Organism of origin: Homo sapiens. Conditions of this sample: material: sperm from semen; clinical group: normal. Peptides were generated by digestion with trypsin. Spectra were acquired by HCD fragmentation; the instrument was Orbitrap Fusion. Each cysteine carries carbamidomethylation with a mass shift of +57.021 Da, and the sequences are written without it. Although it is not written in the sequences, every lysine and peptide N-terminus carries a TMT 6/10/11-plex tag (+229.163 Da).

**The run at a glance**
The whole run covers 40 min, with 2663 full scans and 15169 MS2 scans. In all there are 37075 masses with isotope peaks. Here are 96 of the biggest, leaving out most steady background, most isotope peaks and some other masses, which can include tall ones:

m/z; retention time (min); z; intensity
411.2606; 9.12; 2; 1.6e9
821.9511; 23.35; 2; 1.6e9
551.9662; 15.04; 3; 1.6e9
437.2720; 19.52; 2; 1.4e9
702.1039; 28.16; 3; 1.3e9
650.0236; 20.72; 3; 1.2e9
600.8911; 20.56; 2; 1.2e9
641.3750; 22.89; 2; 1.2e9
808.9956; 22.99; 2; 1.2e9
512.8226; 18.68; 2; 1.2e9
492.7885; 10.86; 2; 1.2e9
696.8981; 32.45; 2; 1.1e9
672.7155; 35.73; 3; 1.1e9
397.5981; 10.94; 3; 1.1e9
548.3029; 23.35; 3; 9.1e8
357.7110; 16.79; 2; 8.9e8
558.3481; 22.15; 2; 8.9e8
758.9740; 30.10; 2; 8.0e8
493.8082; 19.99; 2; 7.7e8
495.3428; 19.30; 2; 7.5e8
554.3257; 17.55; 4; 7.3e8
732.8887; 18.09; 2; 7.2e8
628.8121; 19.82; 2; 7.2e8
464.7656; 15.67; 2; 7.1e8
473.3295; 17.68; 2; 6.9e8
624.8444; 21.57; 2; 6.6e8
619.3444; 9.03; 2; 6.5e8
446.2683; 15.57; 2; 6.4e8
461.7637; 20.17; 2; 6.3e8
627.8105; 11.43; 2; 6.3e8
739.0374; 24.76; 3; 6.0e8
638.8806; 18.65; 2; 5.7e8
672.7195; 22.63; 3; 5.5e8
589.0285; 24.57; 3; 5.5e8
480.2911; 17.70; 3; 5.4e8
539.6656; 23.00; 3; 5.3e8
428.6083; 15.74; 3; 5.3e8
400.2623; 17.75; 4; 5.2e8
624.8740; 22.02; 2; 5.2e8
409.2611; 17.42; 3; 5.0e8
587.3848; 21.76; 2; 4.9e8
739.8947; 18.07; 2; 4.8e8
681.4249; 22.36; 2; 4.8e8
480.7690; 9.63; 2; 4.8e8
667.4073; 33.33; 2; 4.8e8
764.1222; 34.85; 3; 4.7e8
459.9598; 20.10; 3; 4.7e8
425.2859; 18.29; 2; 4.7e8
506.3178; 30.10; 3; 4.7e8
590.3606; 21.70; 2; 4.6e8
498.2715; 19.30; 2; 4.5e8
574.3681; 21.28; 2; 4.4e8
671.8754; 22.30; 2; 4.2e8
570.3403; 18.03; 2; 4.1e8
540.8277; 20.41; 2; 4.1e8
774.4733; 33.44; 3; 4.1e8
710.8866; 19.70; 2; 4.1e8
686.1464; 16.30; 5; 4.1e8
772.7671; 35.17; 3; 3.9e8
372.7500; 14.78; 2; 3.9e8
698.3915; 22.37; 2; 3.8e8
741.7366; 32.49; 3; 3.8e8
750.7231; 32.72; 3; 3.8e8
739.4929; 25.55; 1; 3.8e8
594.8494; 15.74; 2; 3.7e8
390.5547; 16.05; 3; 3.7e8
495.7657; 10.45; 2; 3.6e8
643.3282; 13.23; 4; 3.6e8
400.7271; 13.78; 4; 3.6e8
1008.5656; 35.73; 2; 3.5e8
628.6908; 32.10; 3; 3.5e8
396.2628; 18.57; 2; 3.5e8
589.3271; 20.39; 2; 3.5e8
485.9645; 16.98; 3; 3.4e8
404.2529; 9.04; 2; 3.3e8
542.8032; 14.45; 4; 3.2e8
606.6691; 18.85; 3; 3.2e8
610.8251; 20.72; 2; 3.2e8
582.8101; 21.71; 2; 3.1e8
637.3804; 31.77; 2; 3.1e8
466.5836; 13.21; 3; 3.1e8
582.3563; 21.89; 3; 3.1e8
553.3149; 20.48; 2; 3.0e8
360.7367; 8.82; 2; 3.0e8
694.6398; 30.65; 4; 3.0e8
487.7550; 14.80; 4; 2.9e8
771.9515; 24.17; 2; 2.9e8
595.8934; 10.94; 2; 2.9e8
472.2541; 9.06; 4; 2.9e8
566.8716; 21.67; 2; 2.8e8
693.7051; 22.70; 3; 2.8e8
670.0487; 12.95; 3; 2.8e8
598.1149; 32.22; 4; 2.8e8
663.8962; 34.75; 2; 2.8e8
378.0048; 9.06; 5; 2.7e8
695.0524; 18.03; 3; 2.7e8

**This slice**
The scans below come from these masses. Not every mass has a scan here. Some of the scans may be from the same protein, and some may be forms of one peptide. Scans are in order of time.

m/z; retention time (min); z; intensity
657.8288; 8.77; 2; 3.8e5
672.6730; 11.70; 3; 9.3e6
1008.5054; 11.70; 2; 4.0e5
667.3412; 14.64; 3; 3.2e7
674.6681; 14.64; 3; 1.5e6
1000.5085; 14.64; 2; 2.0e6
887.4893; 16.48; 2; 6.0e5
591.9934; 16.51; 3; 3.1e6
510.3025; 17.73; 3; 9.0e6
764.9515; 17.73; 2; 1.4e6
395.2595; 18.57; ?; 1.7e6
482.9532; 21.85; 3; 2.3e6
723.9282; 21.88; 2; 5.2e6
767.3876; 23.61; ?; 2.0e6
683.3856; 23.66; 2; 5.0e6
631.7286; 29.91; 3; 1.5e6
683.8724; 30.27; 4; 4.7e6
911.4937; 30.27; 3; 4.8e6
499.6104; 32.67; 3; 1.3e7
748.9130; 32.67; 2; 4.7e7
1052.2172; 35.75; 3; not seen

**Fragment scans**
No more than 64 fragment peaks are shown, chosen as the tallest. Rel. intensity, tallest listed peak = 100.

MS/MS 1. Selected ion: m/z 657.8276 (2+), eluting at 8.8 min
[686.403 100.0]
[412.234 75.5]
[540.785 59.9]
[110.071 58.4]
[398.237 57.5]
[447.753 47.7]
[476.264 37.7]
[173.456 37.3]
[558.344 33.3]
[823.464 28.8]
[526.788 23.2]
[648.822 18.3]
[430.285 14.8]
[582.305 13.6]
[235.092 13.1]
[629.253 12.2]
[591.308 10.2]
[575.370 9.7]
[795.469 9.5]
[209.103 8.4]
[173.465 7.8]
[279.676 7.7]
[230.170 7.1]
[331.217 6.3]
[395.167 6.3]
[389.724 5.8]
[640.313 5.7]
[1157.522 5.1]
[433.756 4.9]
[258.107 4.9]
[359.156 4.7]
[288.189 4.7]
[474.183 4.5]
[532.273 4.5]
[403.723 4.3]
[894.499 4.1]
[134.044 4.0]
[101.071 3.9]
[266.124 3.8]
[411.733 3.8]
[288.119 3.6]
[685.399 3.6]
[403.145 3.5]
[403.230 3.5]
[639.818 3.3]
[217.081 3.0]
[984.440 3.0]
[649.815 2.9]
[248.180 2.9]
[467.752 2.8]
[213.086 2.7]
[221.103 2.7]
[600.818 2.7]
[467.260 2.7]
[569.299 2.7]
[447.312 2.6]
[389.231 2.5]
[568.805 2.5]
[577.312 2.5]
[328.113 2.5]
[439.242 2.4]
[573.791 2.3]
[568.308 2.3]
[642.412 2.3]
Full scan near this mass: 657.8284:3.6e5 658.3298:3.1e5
Peptide: TVQQHAGETD (confidence 99%)
Protein: Hydroxyacylglutathione hydrolase, mitochondrial (HAGH, Q16775)
Identified fragments:
  686.403 b4
  412.234 b5(2+)
  540.785 b8(2+)
  110.071 H immonium
  447.753 b6(2+)
  476.264 b7(2+)
  558.344 b3
  823.464 b5
  648.822 parent-H2O(2+)
  430.285 b2
  582.305 b9-H2O(2+)
  235.092 y2
  629.253 y6
  591.308 b9(2+)
  795.469 a5
  209.103 int(HA)
  230.170 tag ion
  331.217 b1
  395.167 int(HAGE)
  258.107 int(AGE)
  359.156 int(AGET)
  474.183 y5-H2O
  532.273 b8-NH3(2+)
  403.723 b5-NH3(2+)
  894.499 b6
  134.044 y1
  101.071 Q immonium
  266.124 int(QH)
  288.119 int(GET)
  403.145 y4-H2O
  403.230 b5-H2O(2+)
  217.081 y2-H2O
  984.440 y9
  467.752 b7-NH3(2+)
  467.260 b7-H2O(2+)
  439.242 b6-NH3(2+)

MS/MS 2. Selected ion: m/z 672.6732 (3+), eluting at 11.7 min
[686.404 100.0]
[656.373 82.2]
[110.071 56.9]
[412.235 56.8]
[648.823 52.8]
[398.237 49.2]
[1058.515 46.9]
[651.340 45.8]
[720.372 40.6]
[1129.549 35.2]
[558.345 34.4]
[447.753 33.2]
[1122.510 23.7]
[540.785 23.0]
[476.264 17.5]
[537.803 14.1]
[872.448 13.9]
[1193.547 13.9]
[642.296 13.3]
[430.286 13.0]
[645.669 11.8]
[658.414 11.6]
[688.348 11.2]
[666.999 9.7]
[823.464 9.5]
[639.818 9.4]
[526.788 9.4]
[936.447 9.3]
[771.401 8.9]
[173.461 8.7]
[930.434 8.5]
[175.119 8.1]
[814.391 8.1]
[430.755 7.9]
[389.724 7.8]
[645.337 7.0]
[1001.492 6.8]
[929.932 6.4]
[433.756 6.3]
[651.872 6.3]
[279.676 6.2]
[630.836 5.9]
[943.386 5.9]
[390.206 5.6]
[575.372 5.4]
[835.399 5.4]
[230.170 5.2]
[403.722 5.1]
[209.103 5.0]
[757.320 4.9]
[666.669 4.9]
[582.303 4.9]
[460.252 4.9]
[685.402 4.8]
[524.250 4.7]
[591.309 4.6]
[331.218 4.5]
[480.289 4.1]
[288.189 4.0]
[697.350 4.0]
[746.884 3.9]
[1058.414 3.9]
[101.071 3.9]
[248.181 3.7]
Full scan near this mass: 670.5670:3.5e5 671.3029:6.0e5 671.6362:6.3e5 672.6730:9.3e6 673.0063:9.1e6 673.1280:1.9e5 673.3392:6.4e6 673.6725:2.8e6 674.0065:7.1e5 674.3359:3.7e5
Relative to scan 1, this peptide measures about 701.36 Da heavier. Recurring here: that scan's b3, b4, b5, b5(2+), b6(2+), b7(2+), b8(2+) and b9(2+). Moved by the same mass: scan 1's y1 to 835.399 (y7 here), y2 to 936.447 (y8 here).
Peptide: TVQQHAGETDPVTTM[Oxidation]R (confidence 99%)
Protein: Hydroxyacylglutathione hydrolase, mitochondrial (HAGH, Q16775)
Identified fragments:
  686.404 b4
  656.373 y6-CH4SO
  110.071 H immonium
  412.235 b5(2+)
  648.823 b10(2+)
  1058.515 y10-CH4SO
  651.340 parent-CH4SO(3+)
  720.372 y6
  1129.549 y11-CH4SO
  558.345 b3
  447.753 b6(2+)
  1122.510 y10
  540.785 b8(2+)
  476.264 b7(2+)
  872.448 y8-CH4SO
  1193.547 y11
  430.286 b2
  688.348 b11-H2O(2+)
  666.999 parent-NH3(3+)
  823.464 b5
  639.818 b10-H2O(2+)
  936.447 y8
  771.401 y7-CH4SO
  175.119 y1
  1001.492 y9-CH4SO
  835.399 y7
  230.170 tag ion
  403.722 b5-NH3(2+)
  209.103 int(HA)
  666.669 parent-H2O(3+)
  582.303 b9-H2O(2+)
  460.252 y4-CH4SO
  524.250 y4
  591.309 b9(2+)
  331.218 b1
  697.350 b11(2+)
  746.884 b12(2+)
  101.071 Q immonium

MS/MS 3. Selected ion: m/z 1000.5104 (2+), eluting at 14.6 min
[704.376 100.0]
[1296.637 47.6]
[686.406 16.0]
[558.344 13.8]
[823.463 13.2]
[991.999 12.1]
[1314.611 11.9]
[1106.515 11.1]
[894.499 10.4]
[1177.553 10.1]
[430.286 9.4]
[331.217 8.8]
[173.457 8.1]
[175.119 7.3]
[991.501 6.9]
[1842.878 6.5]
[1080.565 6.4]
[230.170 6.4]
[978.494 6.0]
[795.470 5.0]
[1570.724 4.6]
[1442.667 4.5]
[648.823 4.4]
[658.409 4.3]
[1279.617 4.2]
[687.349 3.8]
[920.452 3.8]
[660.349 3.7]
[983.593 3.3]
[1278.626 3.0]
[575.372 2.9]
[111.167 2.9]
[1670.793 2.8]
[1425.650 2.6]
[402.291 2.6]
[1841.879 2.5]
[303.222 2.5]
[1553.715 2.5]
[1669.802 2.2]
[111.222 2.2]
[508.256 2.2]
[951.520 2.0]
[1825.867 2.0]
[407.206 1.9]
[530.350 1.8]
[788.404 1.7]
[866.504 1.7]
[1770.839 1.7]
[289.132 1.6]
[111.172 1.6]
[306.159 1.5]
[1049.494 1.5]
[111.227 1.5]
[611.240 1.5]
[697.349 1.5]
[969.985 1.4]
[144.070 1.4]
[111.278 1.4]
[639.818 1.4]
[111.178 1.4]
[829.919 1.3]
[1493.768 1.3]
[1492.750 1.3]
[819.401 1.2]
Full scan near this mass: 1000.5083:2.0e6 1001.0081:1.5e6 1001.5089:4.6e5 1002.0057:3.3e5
Against scan 2, this peptide measures about 15.99 Da lighter. The peaks in common include scan 2's b1, b2, b3, b4, b5, b10(2+), b11(2+) and y1. Shifted by that mass: that scan's y4 to 508.256, y6 to 704.376, y7 to 819.401, y8 to 920.452, y10 to 1106.515.
Peptide: TVQQHAGETDPVTTMR (confidence 99%)
Protein: Hydroxyacylglutathione hydrolase, mitochondrial (HAGH, Q16775)
Identified fragments:
  704.376 y6
  1296.637 b10
  686.406 b4
  558.344 b3
  823.463 b5
  991.999 parent-NH3(2+)
  1314.611 y12
  1106.515 y10
  894.499 b6
  1177.553 y11
  430.286 b2
  331.217 b1
  175.119 y1
  991.501 parent-H2O(2+)
  1080.565 b8
  230.170 tag ion
  795.470 a5
  1570.724 y14
  1442.667 y13
  648.823 b10(2+)
  658.409 a4
  1279.617 b10-NH3
  687.349 y6-NH3
  920.452 y8
  1278.626 b10-H2O
  1670.793 y15 13C
  1425.650 y13-NH3
  402.291 a2
  303.222 a1
  1669.802 y15
  508.256 y4
  951.520 b7
  407.206 y3
  530.350 a3
  788.404 b13-H2O(2+)
  866.504 a6
  289.132 y2-NH3
  306.159 y2
  1049.494 y9
  697.349 b11(2+)
  639.818 b10-H2O(2+)
  1492.750 b12
  819.401 y7

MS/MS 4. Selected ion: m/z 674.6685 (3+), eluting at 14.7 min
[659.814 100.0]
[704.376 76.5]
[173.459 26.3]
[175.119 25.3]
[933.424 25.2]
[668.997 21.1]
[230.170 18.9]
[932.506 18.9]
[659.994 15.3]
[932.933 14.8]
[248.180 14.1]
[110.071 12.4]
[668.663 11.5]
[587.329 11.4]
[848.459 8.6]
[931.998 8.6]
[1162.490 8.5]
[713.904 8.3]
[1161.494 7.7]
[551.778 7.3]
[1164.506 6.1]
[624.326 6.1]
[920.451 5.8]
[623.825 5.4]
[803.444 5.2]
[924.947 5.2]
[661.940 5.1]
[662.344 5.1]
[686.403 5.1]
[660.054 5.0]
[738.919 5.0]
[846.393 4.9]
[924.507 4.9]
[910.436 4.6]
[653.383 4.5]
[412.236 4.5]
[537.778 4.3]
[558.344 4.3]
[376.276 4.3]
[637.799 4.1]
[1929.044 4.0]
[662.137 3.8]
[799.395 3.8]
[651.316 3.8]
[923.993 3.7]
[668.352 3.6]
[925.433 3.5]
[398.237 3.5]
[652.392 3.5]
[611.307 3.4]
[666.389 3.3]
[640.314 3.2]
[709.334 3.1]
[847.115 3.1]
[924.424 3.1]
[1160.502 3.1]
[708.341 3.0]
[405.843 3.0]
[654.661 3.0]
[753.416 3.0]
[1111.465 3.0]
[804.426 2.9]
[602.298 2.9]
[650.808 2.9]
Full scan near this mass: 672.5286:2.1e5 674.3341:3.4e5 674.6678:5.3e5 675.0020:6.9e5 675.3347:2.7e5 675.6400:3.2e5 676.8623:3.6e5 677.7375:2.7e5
Compared with scan 3, the neutral mass is about 21.98 Da heavier. Recurring here: scan 3's b3, b4, y1, y6 and y8. Moved by the same mass, divided by the ion's charge: scan 3's b10(2+) to 659.814, b11(2+) to 708.341.
Peptide: TVQQHAGETDPVTTMR and a sodium ion in place of a proton (+21.982 Da), position not fixed by the fragments (confidence 90%)
Protein: Hydroxyacylglutathione hydrolase, mitochondrial (HAGH, Q16775)
Identified fragments:
  659.814 b10(2+)
  704.376 y6
  175.119 y1
  668.997 parent-NH3(3+)
  230.170 tag ion
  110.071 H immonium
  668.663 parent-H2O(3+)
  551.778 b8(2+)
  920.451 y8
  686.403 b4
  846.393 y15(2+)
  412.236 b5(2+)
  558.344 b3
  799.395 b13-H2O(2+)
  708.341 b11(2+)
  1111.465 y10-NH3
  602.298 b9(2+)
  650.808 b10-H2O(2+)

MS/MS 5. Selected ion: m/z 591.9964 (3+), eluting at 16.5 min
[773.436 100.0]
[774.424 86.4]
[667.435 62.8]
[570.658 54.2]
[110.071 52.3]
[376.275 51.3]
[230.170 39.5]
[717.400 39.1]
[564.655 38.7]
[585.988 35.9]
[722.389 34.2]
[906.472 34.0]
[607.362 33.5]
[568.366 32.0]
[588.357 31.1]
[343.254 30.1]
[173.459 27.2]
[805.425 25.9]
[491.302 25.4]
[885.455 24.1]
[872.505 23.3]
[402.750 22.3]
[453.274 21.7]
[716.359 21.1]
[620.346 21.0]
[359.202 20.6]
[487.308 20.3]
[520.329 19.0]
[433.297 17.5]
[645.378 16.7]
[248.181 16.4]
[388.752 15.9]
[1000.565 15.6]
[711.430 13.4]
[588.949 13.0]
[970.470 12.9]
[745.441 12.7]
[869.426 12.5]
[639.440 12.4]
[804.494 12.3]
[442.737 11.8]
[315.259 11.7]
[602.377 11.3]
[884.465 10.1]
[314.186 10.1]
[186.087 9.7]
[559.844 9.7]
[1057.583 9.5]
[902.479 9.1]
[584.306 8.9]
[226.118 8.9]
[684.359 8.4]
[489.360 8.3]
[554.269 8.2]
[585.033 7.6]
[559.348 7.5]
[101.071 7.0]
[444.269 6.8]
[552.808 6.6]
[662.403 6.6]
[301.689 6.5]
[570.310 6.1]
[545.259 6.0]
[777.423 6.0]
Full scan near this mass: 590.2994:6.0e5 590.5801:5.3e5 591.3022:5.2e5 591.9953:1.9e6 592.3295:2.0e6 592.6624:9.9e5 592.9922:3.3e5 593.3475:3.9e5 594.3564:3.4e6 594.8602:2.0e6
Peptide: IPQVHTM[Oxidation]DSSGK (confidence 90%)
Protein: Testis-expressed basic protein 1 (TSBP1, Q5SRN2)
Identified fragments:
  667.435 b4
  570.658 parent-CH4SO(3+)
  110.071 H immonium
  376.275 y1
  230.170 tag ion
  585.988 parent-H2O(3+)
  722.389 y5
  906.472 y7-CH4SO
  607.362 y4
  568.366 b3
  343.254 b1
  805.425 y6-CH4SO
  402.750 b5(2+)
  453.274 b6(2+)
  716.359 y11(2+)
  520.329 y3
  433.297 y2
  970.470 y7
  869.426 y6
  639.440 a4
  804.494 b5
  315.259 a1
  584.306 b8(2+)
  684.359 y11-CH4SO(2+)
  554.269 y8(2+)
  101.071 Q immonium
  444.269 b6-H2O(2+)
  545.259 y8-H2O(2+)

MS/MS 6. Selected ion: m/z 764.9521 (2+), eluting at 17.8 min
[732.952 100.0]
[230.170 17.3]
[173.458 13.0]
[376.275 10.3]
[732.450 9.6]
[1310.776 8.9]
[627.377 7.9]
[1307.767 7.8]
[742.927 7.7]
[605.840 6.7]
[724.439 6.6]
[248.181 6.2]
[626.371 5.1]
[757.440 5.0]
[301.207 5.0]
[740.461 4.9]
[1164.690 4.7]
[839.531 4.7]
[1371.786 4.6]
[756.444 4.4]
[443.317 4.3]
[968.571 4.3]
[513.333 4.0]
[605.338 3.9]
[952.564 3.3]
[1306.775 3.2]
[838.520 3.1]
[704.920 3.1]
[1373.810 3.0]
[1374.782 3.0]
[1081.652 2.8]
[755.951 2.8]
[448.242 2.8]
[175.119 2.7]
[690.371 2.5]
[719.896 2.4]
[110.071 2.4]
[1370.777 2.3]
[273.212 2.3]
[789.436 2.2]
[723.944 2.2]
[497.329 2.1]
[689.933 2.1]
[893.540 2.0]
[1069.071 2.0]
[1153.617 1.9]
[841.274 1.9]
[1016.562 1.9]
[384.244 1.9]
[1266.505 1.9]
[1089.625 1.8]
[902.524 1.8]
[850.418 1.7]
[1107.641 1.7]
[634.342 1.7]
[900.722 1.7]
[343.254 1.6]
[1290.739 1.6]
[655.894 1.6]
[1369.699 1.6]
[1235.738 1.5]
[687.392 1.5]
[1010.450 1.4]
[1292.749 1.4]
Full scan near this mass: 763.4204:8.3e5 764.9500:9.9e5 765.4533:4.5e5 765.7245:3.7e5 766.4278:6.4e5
Peptide: AM[Oxidation]IEVINHK (confidence 99%)
Protein: Tripeptidyl-peptidase 2 (TPP2, P29144)
Identified fragments:
  732.952 parent-CH4SO(2+)
  230.170 tag ion
  376.275 y1
  627.377 y3
  605.840 y8-H2O(2+)
  626.371 b4-CH4SO
  301.207 b1
  740.461 y4
  1164.690 y8-CH4SO
  839.531 y5
  968.571 y6
  513.333 y2
  952.564 b7-CH4SO
  838.520 b6-CH4SO
  1081.652 y7
  755.951 parent-H2O(2+)
  448.242 b2
  690.371 b4
  110.071 H immonium
  273.212 a1
  789.436 b5
  497.329 b3-CH4SO
  1153.617 b8
  1016.562 b7
  384.244 b2-CH4SO
  1089.625 b8-CH4SO
  902.524 b6

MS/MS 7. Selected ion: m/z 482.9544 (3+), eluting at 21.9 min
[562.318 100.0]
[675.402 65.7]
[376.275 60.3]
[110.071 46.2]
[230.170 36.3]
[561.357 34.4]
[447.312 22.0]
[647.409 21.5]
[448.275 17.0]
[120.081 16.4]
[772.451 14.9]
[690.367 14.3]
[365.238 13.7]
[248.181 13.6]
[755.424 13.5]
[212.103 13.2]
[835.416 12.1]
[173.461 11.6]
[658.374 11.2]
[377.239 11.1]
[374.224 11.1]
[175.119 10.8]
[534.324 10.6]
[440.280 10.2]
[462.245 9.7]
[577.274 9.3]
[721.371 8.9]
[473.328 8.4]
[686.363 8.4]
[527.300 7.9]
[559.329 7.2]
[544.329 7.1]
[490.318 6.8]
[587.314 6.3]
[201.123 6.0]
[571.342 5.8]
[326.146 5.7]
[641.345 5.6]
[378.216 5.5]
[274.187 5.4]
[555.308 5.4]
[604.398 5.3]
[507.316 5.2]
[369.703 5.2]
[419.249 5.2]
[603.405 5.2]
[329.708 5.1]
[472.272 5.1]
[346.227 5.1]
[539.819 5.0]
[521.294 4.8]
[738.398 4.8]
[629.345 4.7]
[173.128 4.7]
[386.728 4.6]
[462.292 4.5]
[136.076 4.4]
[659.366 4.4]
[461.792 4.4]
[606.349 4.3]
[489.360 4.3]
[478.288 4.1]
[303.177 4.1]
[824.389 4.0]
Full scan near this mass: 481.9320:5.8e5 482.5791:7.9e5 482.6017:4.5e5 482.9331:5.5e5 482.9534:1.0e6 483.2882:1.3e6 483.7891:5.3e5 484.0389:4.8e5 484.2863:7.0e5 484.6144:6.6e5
Peptide: FANLPNNAK (confidence 99%)
Protein: Tether containing UBX domain for GLUT4 (ASPSCR1, Q9BZE9)
Identified fragments:
  562.318 b3
  675.402 b4
  376.275 y1
  230.170 tag ion
  561.357 y3
  447.312 y2
  647.409 a4
  448.275 b2
  120.081 F immonium
  772.451 b5
  755.424 b5-NH3
  212.103 int(PN)
  658.374 b4-NH3
  377.239 b1
  534.324 a3
  527.300 y8-NH3(2+)
  544.329 y3-NH3
  326.146 int(PNN)
  378.216 y5-NH3(2+)
  386.728 y5(2+)

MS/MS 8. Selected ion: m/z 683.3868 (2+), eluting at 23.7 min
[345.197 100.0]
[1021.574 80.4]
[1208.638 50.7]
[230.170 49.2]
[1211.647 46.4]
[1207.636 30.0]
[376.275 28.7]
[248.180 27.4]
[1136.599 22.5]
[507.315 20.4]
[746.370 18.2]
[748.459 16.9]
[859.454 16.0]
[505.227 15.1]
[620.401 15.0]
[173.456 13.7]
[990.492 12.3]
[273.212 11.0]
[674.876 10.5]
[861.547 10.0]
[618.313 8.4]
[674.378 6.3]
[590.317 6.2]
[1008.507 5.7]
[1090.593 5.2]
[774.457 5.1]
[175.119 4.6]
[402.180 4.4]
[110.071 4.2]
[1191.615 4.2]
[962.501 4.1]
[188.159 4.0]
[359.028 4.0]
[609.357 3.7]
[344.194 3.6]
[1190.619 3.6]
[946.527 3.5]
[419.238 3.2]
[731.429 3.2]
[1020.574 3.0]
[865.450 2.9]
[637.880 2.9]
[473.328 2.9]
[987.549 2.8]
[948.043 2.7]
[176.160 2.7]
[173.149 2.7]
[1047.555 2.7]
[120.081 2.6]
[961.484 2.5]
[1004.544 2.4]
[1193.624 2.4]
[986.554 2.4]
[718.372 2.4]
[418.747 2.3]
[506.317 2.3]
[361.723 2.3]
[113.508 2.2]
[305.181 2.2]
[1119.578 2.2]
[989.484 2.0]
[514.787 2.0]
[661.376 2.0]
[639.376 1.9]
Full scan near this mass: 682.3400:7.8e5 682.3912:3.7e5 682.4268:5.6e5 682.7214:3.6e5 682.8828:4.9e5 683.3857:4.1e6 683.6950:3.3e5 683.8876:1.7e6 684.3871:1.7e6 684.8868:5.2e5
Peptide: N[Deamidated]CIQLMK (confidence 99%)
Protein: Tripeptidyl-peptidase 2 (TPP2, P29144)
Identified fragments:
  345.197 b1
  1021.574 y6
  230.170 tag ion
  376.275 y1
  507.315 y2
  746.370 b4
  748.459 y4
  859.454 b5
  505.227 b2
  620.401 y3
  990.492 b6
  674.876 parent-NH3(2+)
  861.547 y5
  618.313 b3
  674.378 parent-H2O(2+)
  590.317 a3
  402.180 int(CIQ)
  962.501 a6
  731.429 y4-NH3
  1004.544 y6-NH3
  718.372 a4

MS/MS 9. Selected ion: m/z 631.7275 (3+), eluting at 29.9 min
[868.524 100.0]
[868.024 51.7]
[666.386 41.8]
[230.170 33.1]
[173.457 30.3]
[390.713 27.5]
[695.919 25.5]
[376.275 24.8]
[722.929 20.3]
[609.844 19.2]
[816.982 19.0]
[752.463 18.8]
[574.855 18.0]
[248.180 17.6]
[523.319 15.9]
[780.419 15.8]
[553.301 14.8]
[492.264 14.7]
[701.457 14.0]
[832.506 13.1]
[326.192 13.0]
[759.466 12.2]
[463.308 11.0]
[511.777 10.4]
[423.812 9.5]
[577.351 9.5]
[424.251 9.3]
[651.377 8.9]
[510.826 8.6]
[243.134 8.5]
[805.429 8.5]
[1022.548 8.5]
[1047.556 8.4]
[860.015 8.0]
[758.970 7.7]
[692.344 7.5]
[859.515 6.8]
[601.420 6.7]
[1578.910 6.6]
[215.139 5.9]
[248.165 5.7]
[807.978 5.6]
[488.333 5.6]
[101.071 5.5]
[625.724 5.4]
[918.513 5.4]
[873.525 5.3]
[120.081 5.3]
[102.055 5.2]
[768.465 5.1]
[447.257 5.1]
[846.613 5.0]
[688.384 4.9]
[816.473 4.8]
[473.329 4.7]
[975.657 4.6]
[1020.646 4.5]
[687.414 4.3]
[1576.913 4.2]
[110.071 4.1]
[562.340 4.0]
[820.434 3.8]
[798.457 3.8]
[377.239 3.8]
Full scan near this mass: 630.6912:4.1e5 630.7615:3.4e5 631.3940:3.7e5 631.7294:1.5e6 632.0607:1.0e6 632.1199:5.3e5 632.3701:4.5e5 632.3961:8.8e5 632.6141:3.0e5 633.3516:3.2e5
Peptide: FDAELLEIKK (confidence 99%)
Protein: RWD domain-containing protein 1 (RWDD1, Q9H446)
Identified fragments:
  230.170 tag ion
  376.275 y1
  492.264 b2
  701.457 y8(2+)
  759.466 y9(2+) 13C
  423.812 y3(2+)
  805.429 b5
  1047.556 b7
  758.970 y9(2+)
  692.344 b4
  601.420 y6(2+)
  488.333 y4(2+)
  625.724 parent-H2O(3+)
  918.513 b6
  120.081 F immonium
  102.055 E immonium
  846.613 y3
  975.657 y4
  377.239 b1

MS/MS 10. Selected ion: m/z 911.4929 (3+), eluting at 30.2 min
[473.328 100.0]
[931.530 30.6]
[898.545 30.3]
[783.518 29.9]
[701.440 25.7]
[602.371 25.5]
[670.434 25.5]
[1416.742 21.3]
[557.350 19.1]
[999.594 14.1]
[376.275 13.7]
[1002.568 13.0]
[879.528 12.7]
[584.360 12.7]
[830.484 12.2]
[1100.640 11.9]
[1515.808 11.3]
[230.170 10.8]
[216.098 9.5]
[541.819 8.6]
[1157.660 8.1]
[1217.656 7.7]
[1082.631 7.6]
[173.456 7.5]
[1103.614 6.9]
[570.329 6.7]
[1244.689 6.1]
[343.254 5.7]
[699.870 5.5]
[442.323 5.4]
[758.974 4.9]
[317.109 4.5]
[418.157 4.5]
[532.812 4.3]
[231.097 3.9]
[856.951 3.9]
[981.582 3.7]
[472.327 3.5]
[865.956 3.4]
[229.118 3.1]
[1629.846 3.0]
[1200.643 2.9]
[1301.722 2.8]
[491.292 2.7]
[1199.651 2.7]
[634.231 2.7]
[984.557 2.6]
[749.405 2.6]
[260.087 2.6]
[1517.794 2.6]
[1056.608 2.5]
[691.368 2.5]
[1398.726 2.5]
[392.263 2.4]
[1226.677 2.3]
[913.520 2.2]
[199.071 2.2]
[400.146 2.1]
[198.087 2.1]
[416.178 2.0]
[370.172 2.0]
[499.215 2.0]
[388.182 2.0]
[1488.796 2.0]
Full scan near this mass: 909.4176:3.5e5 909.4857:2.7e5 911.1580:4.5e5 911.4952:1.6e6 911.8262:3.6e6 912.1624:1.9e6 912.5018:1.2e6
Peptide: IVDIIDTTGSGDVNTATEVEPK (confidence 99%)
Protein: Tripeptidyl-peptidase 2 (TPP2, P29144)
Identified fragments:
  473.328 y2
  931.530 y6
  898.545 b6
  783.518 b5
  701.440 y4
  602.371 y3
  670.434 b4
  1416.742 b12
  557.350 b3
  999.594 b7
  376.275 y1
  1002.568 y7
  584.360 y3-H2O
  830.484 y5
  1100.640 b8
  1515.808 b13
  230.170 tag ion
  216.098 int(NT)
  1157.660 b9
  1217.656 y9
  1082.631 b8-H2O
  1103.614 y8
  1244.689 b10
  343.254 b1
  442.323 b2
  317.109 int(GSGD)
  231.097 int(TE)
  981.582 b7-H2O
  229.118 int(DI)
  1629.846 b14
  1301.722 b11
  1199.651 y9-H2O
  984.557 y7-H2O
  260.087 int(SGD)
  1398.726 b12-H2O
  1226.677 b10-H2O
  913.520 y6-H2O
  198.087 int(NT-H2O)
  388.182 int(NTAT)

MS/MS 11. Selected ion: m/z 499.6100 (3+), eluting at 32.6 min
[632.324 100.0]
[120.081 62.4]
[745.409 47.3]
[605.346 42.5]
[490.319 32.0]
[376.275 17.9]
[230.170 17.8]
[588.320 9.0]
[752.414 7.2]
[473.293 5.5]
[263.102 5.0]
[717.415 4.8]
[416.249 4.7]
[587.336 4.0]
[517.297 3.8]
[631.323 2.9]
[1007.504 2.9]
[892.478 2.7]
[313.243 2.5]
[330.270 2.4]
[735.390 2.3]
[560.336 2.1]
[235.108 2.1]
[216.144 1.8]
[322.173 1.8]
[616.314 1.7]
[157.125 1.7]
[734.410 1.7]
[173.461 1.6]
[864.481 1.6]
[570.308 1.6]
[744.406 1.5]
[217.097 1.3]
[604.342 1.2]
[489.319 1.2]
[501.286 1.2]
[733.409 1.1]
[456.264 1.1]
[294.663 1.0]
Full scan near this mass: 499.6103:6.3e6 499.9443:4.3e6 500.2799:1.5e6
Peptide: WTDLFDNK (confidence 99%)
Protein: Tripeptidyl-peptidase 2 (TPP2, P29144)
Identified fragments:
  632.324 b3
  120.081 F immonium
  745.409 b4
  605.346 y3
  490.319 y2
  376.275 y1
  230.170 tag ion
  588.320 y3-NH3
  752.414 y4
  473.293 y2-NH3
  263.102 int(FD)
  717.415 a4
  416.249 b1
  587.336 y3-H2O
  517.297 b2
  1007.504 b6
  892.478 b5
  735.390 y4-NH3
  235.108 int(FD-CO)
  734.410 y4-H2O
  864.481 a5
  294.663 y3-NH3(2+)

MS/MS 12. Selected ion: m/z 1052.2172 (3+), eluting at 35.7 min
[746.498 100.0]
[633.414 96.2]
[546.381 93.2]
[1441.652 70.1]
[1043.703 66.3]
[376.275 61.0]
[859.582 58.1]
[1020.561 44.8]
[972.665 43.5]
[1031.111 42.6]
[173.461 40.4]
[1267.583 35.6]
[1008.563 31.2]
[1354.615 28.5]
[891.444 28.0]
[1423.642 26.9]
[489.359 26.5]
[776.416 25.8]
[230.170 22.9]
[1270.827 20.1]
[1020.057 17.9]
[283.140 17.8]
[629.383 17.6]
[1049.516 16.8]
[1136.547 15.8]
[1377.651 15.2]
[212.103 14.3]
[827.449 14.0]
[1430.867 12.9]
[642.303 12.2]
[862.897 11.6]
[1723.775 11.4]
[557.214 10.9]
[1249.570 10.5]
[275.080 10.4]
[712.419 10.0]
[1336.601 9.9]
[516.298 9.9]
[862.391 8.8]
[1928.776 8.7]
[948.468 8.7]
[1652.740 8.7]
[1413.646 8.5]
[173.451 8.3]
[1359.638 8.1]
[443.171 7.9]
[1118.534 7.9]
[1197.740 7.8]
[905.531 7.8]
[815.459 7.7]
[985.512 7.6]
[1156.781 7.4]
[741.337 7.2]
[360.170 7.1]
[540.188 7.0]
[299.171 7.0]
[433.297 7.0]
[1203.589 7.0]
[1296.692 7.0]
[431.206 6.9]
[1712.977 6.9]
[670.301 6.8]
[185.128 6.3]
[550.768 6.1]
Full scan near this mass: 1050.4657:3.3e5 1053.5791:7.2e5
Peptide: GTQLM[Oxidation]N[Deamidated]GTSMSSPNACGGIALILSGLK at M+1 (confidence 90%)
Protein: Tripeptidyl-peptidase 2 (TPP2, P29144)
Identified fragments:
  746.498 y5
  633.414 y4
  546.381 y3
  1441.652 b12
  1043.703 y8
  376.275 y1
  859.582 y6
  972.665 y7
  1267.583 b10
  1354.615 b11
  891.444 b6
  1423.642 b12-H2O
  489.359 y2
  776.416 b5
  230.170 tag ion
  1270.827 y11
  283.140 int(PNA)
  629.383 b4
  1049.516 b8
  1136.547 b9
  1377.651 b12-CH4SO
  212.103 int(PN)
  827.449 b6-CH4SO
  1430.867 y12
  1723.775 b15
  557.214 int(PNACGG)
  1249.570 b10-H2O
  275.080 int(CGG)
  712.419 b5-CH4SO
  1336.601 b11-H2O
  516.298 b3
  948.468 b7
  1652.740 b14
  1413.646 a12
  443.171 int(PNAC)
  1118.534 b9-H2O
  985.512 b8-CH4SO
  1156.781 y9
  299.171 int(GGIA)
  1203.589 b10-CH4SO
  1712.977 y15
  185.128 int(IA)

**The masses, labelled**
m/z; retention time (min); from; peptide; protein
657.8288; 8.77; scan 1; TVQQHAGETD; HAGH
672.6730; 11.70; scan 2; TVQQHAGETDPVTTM[Oxidation]R; HAGH
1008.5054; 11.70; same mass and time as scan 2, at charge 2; TVQQHAGETDPVTTM[Oxidation]R; HAGH
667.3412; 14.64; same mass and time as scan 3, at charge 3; TVQQHAGETDPVTTMR; HAGH
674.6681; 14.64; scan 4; TVQQHAGETDPVTTMR and a sodium ion in place of a proton (+21.982 Da), position not fixed by the fragments; HAGH
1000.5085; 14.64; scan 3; TVQQHAGETDPVTTMR; HAGH
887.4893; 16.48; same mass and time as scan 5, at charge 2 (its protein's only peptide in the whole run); IPQVHTM[Oxidation]DSSGK; TSBP1 (rests on one peptide)
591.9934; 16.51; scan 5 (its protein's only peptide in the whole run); IPQVHTM[Oxidation]DSSGK; TSBP1 (rests on one peptide)
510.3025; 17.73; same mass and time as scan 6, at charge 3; AM[Oxidation]IEVINHK; TPP2
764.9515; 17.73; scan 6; AM[Oxidation]IEVINHK; TPP2
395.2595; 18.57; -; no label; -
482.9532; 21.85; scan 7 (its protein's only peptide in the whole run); FANLPNNAK; ASPSCR1 (rests on one peptide)
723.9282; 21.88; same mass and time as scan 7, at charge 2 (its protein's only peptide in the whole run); FANLPNNAK; ASPSCR1 (rests on one peptide)
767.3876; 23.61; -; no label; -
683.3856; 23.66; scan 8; N[Deamidated]CIQLMK; TPP2
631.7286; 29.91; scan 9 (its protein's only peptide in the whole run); FDAELLEIKK; RWDD1 (rests on one peptide)
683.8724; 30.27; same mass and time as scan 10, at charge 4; IVDIIDTTGSGDVNTATEVEPK; TPP2
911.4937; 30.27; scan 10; IVDIIDTTGSGDVNTATEVEPK; TPP2
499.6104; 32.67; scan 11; WTDLFDNK; TPP2
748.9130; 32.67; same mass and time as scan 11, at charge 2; WTDLFDNK; TPP2
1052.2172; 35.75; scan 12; GTQLM[Oxidation]N[Deamidated]GTSMSSPNACGGIALILSGLK at M+1; TPP2

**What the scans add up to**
- Scans 1, 2, 3 and 4: 2 peptides of Hydroxyacylglutathione hydrolase, mitochondrial (HAGH, Q16775). These scans cover residues 279-294 of its 308 residues.
- Scans 6, 8, 10, 11 and 12: 5 peptides of Tripeptidyl-peptidase 2 (TPP2, P29144). These scans cover residues 64-85, 313-321, 441-467, 1173-1180 and 1217-1223 of its 1249 residues.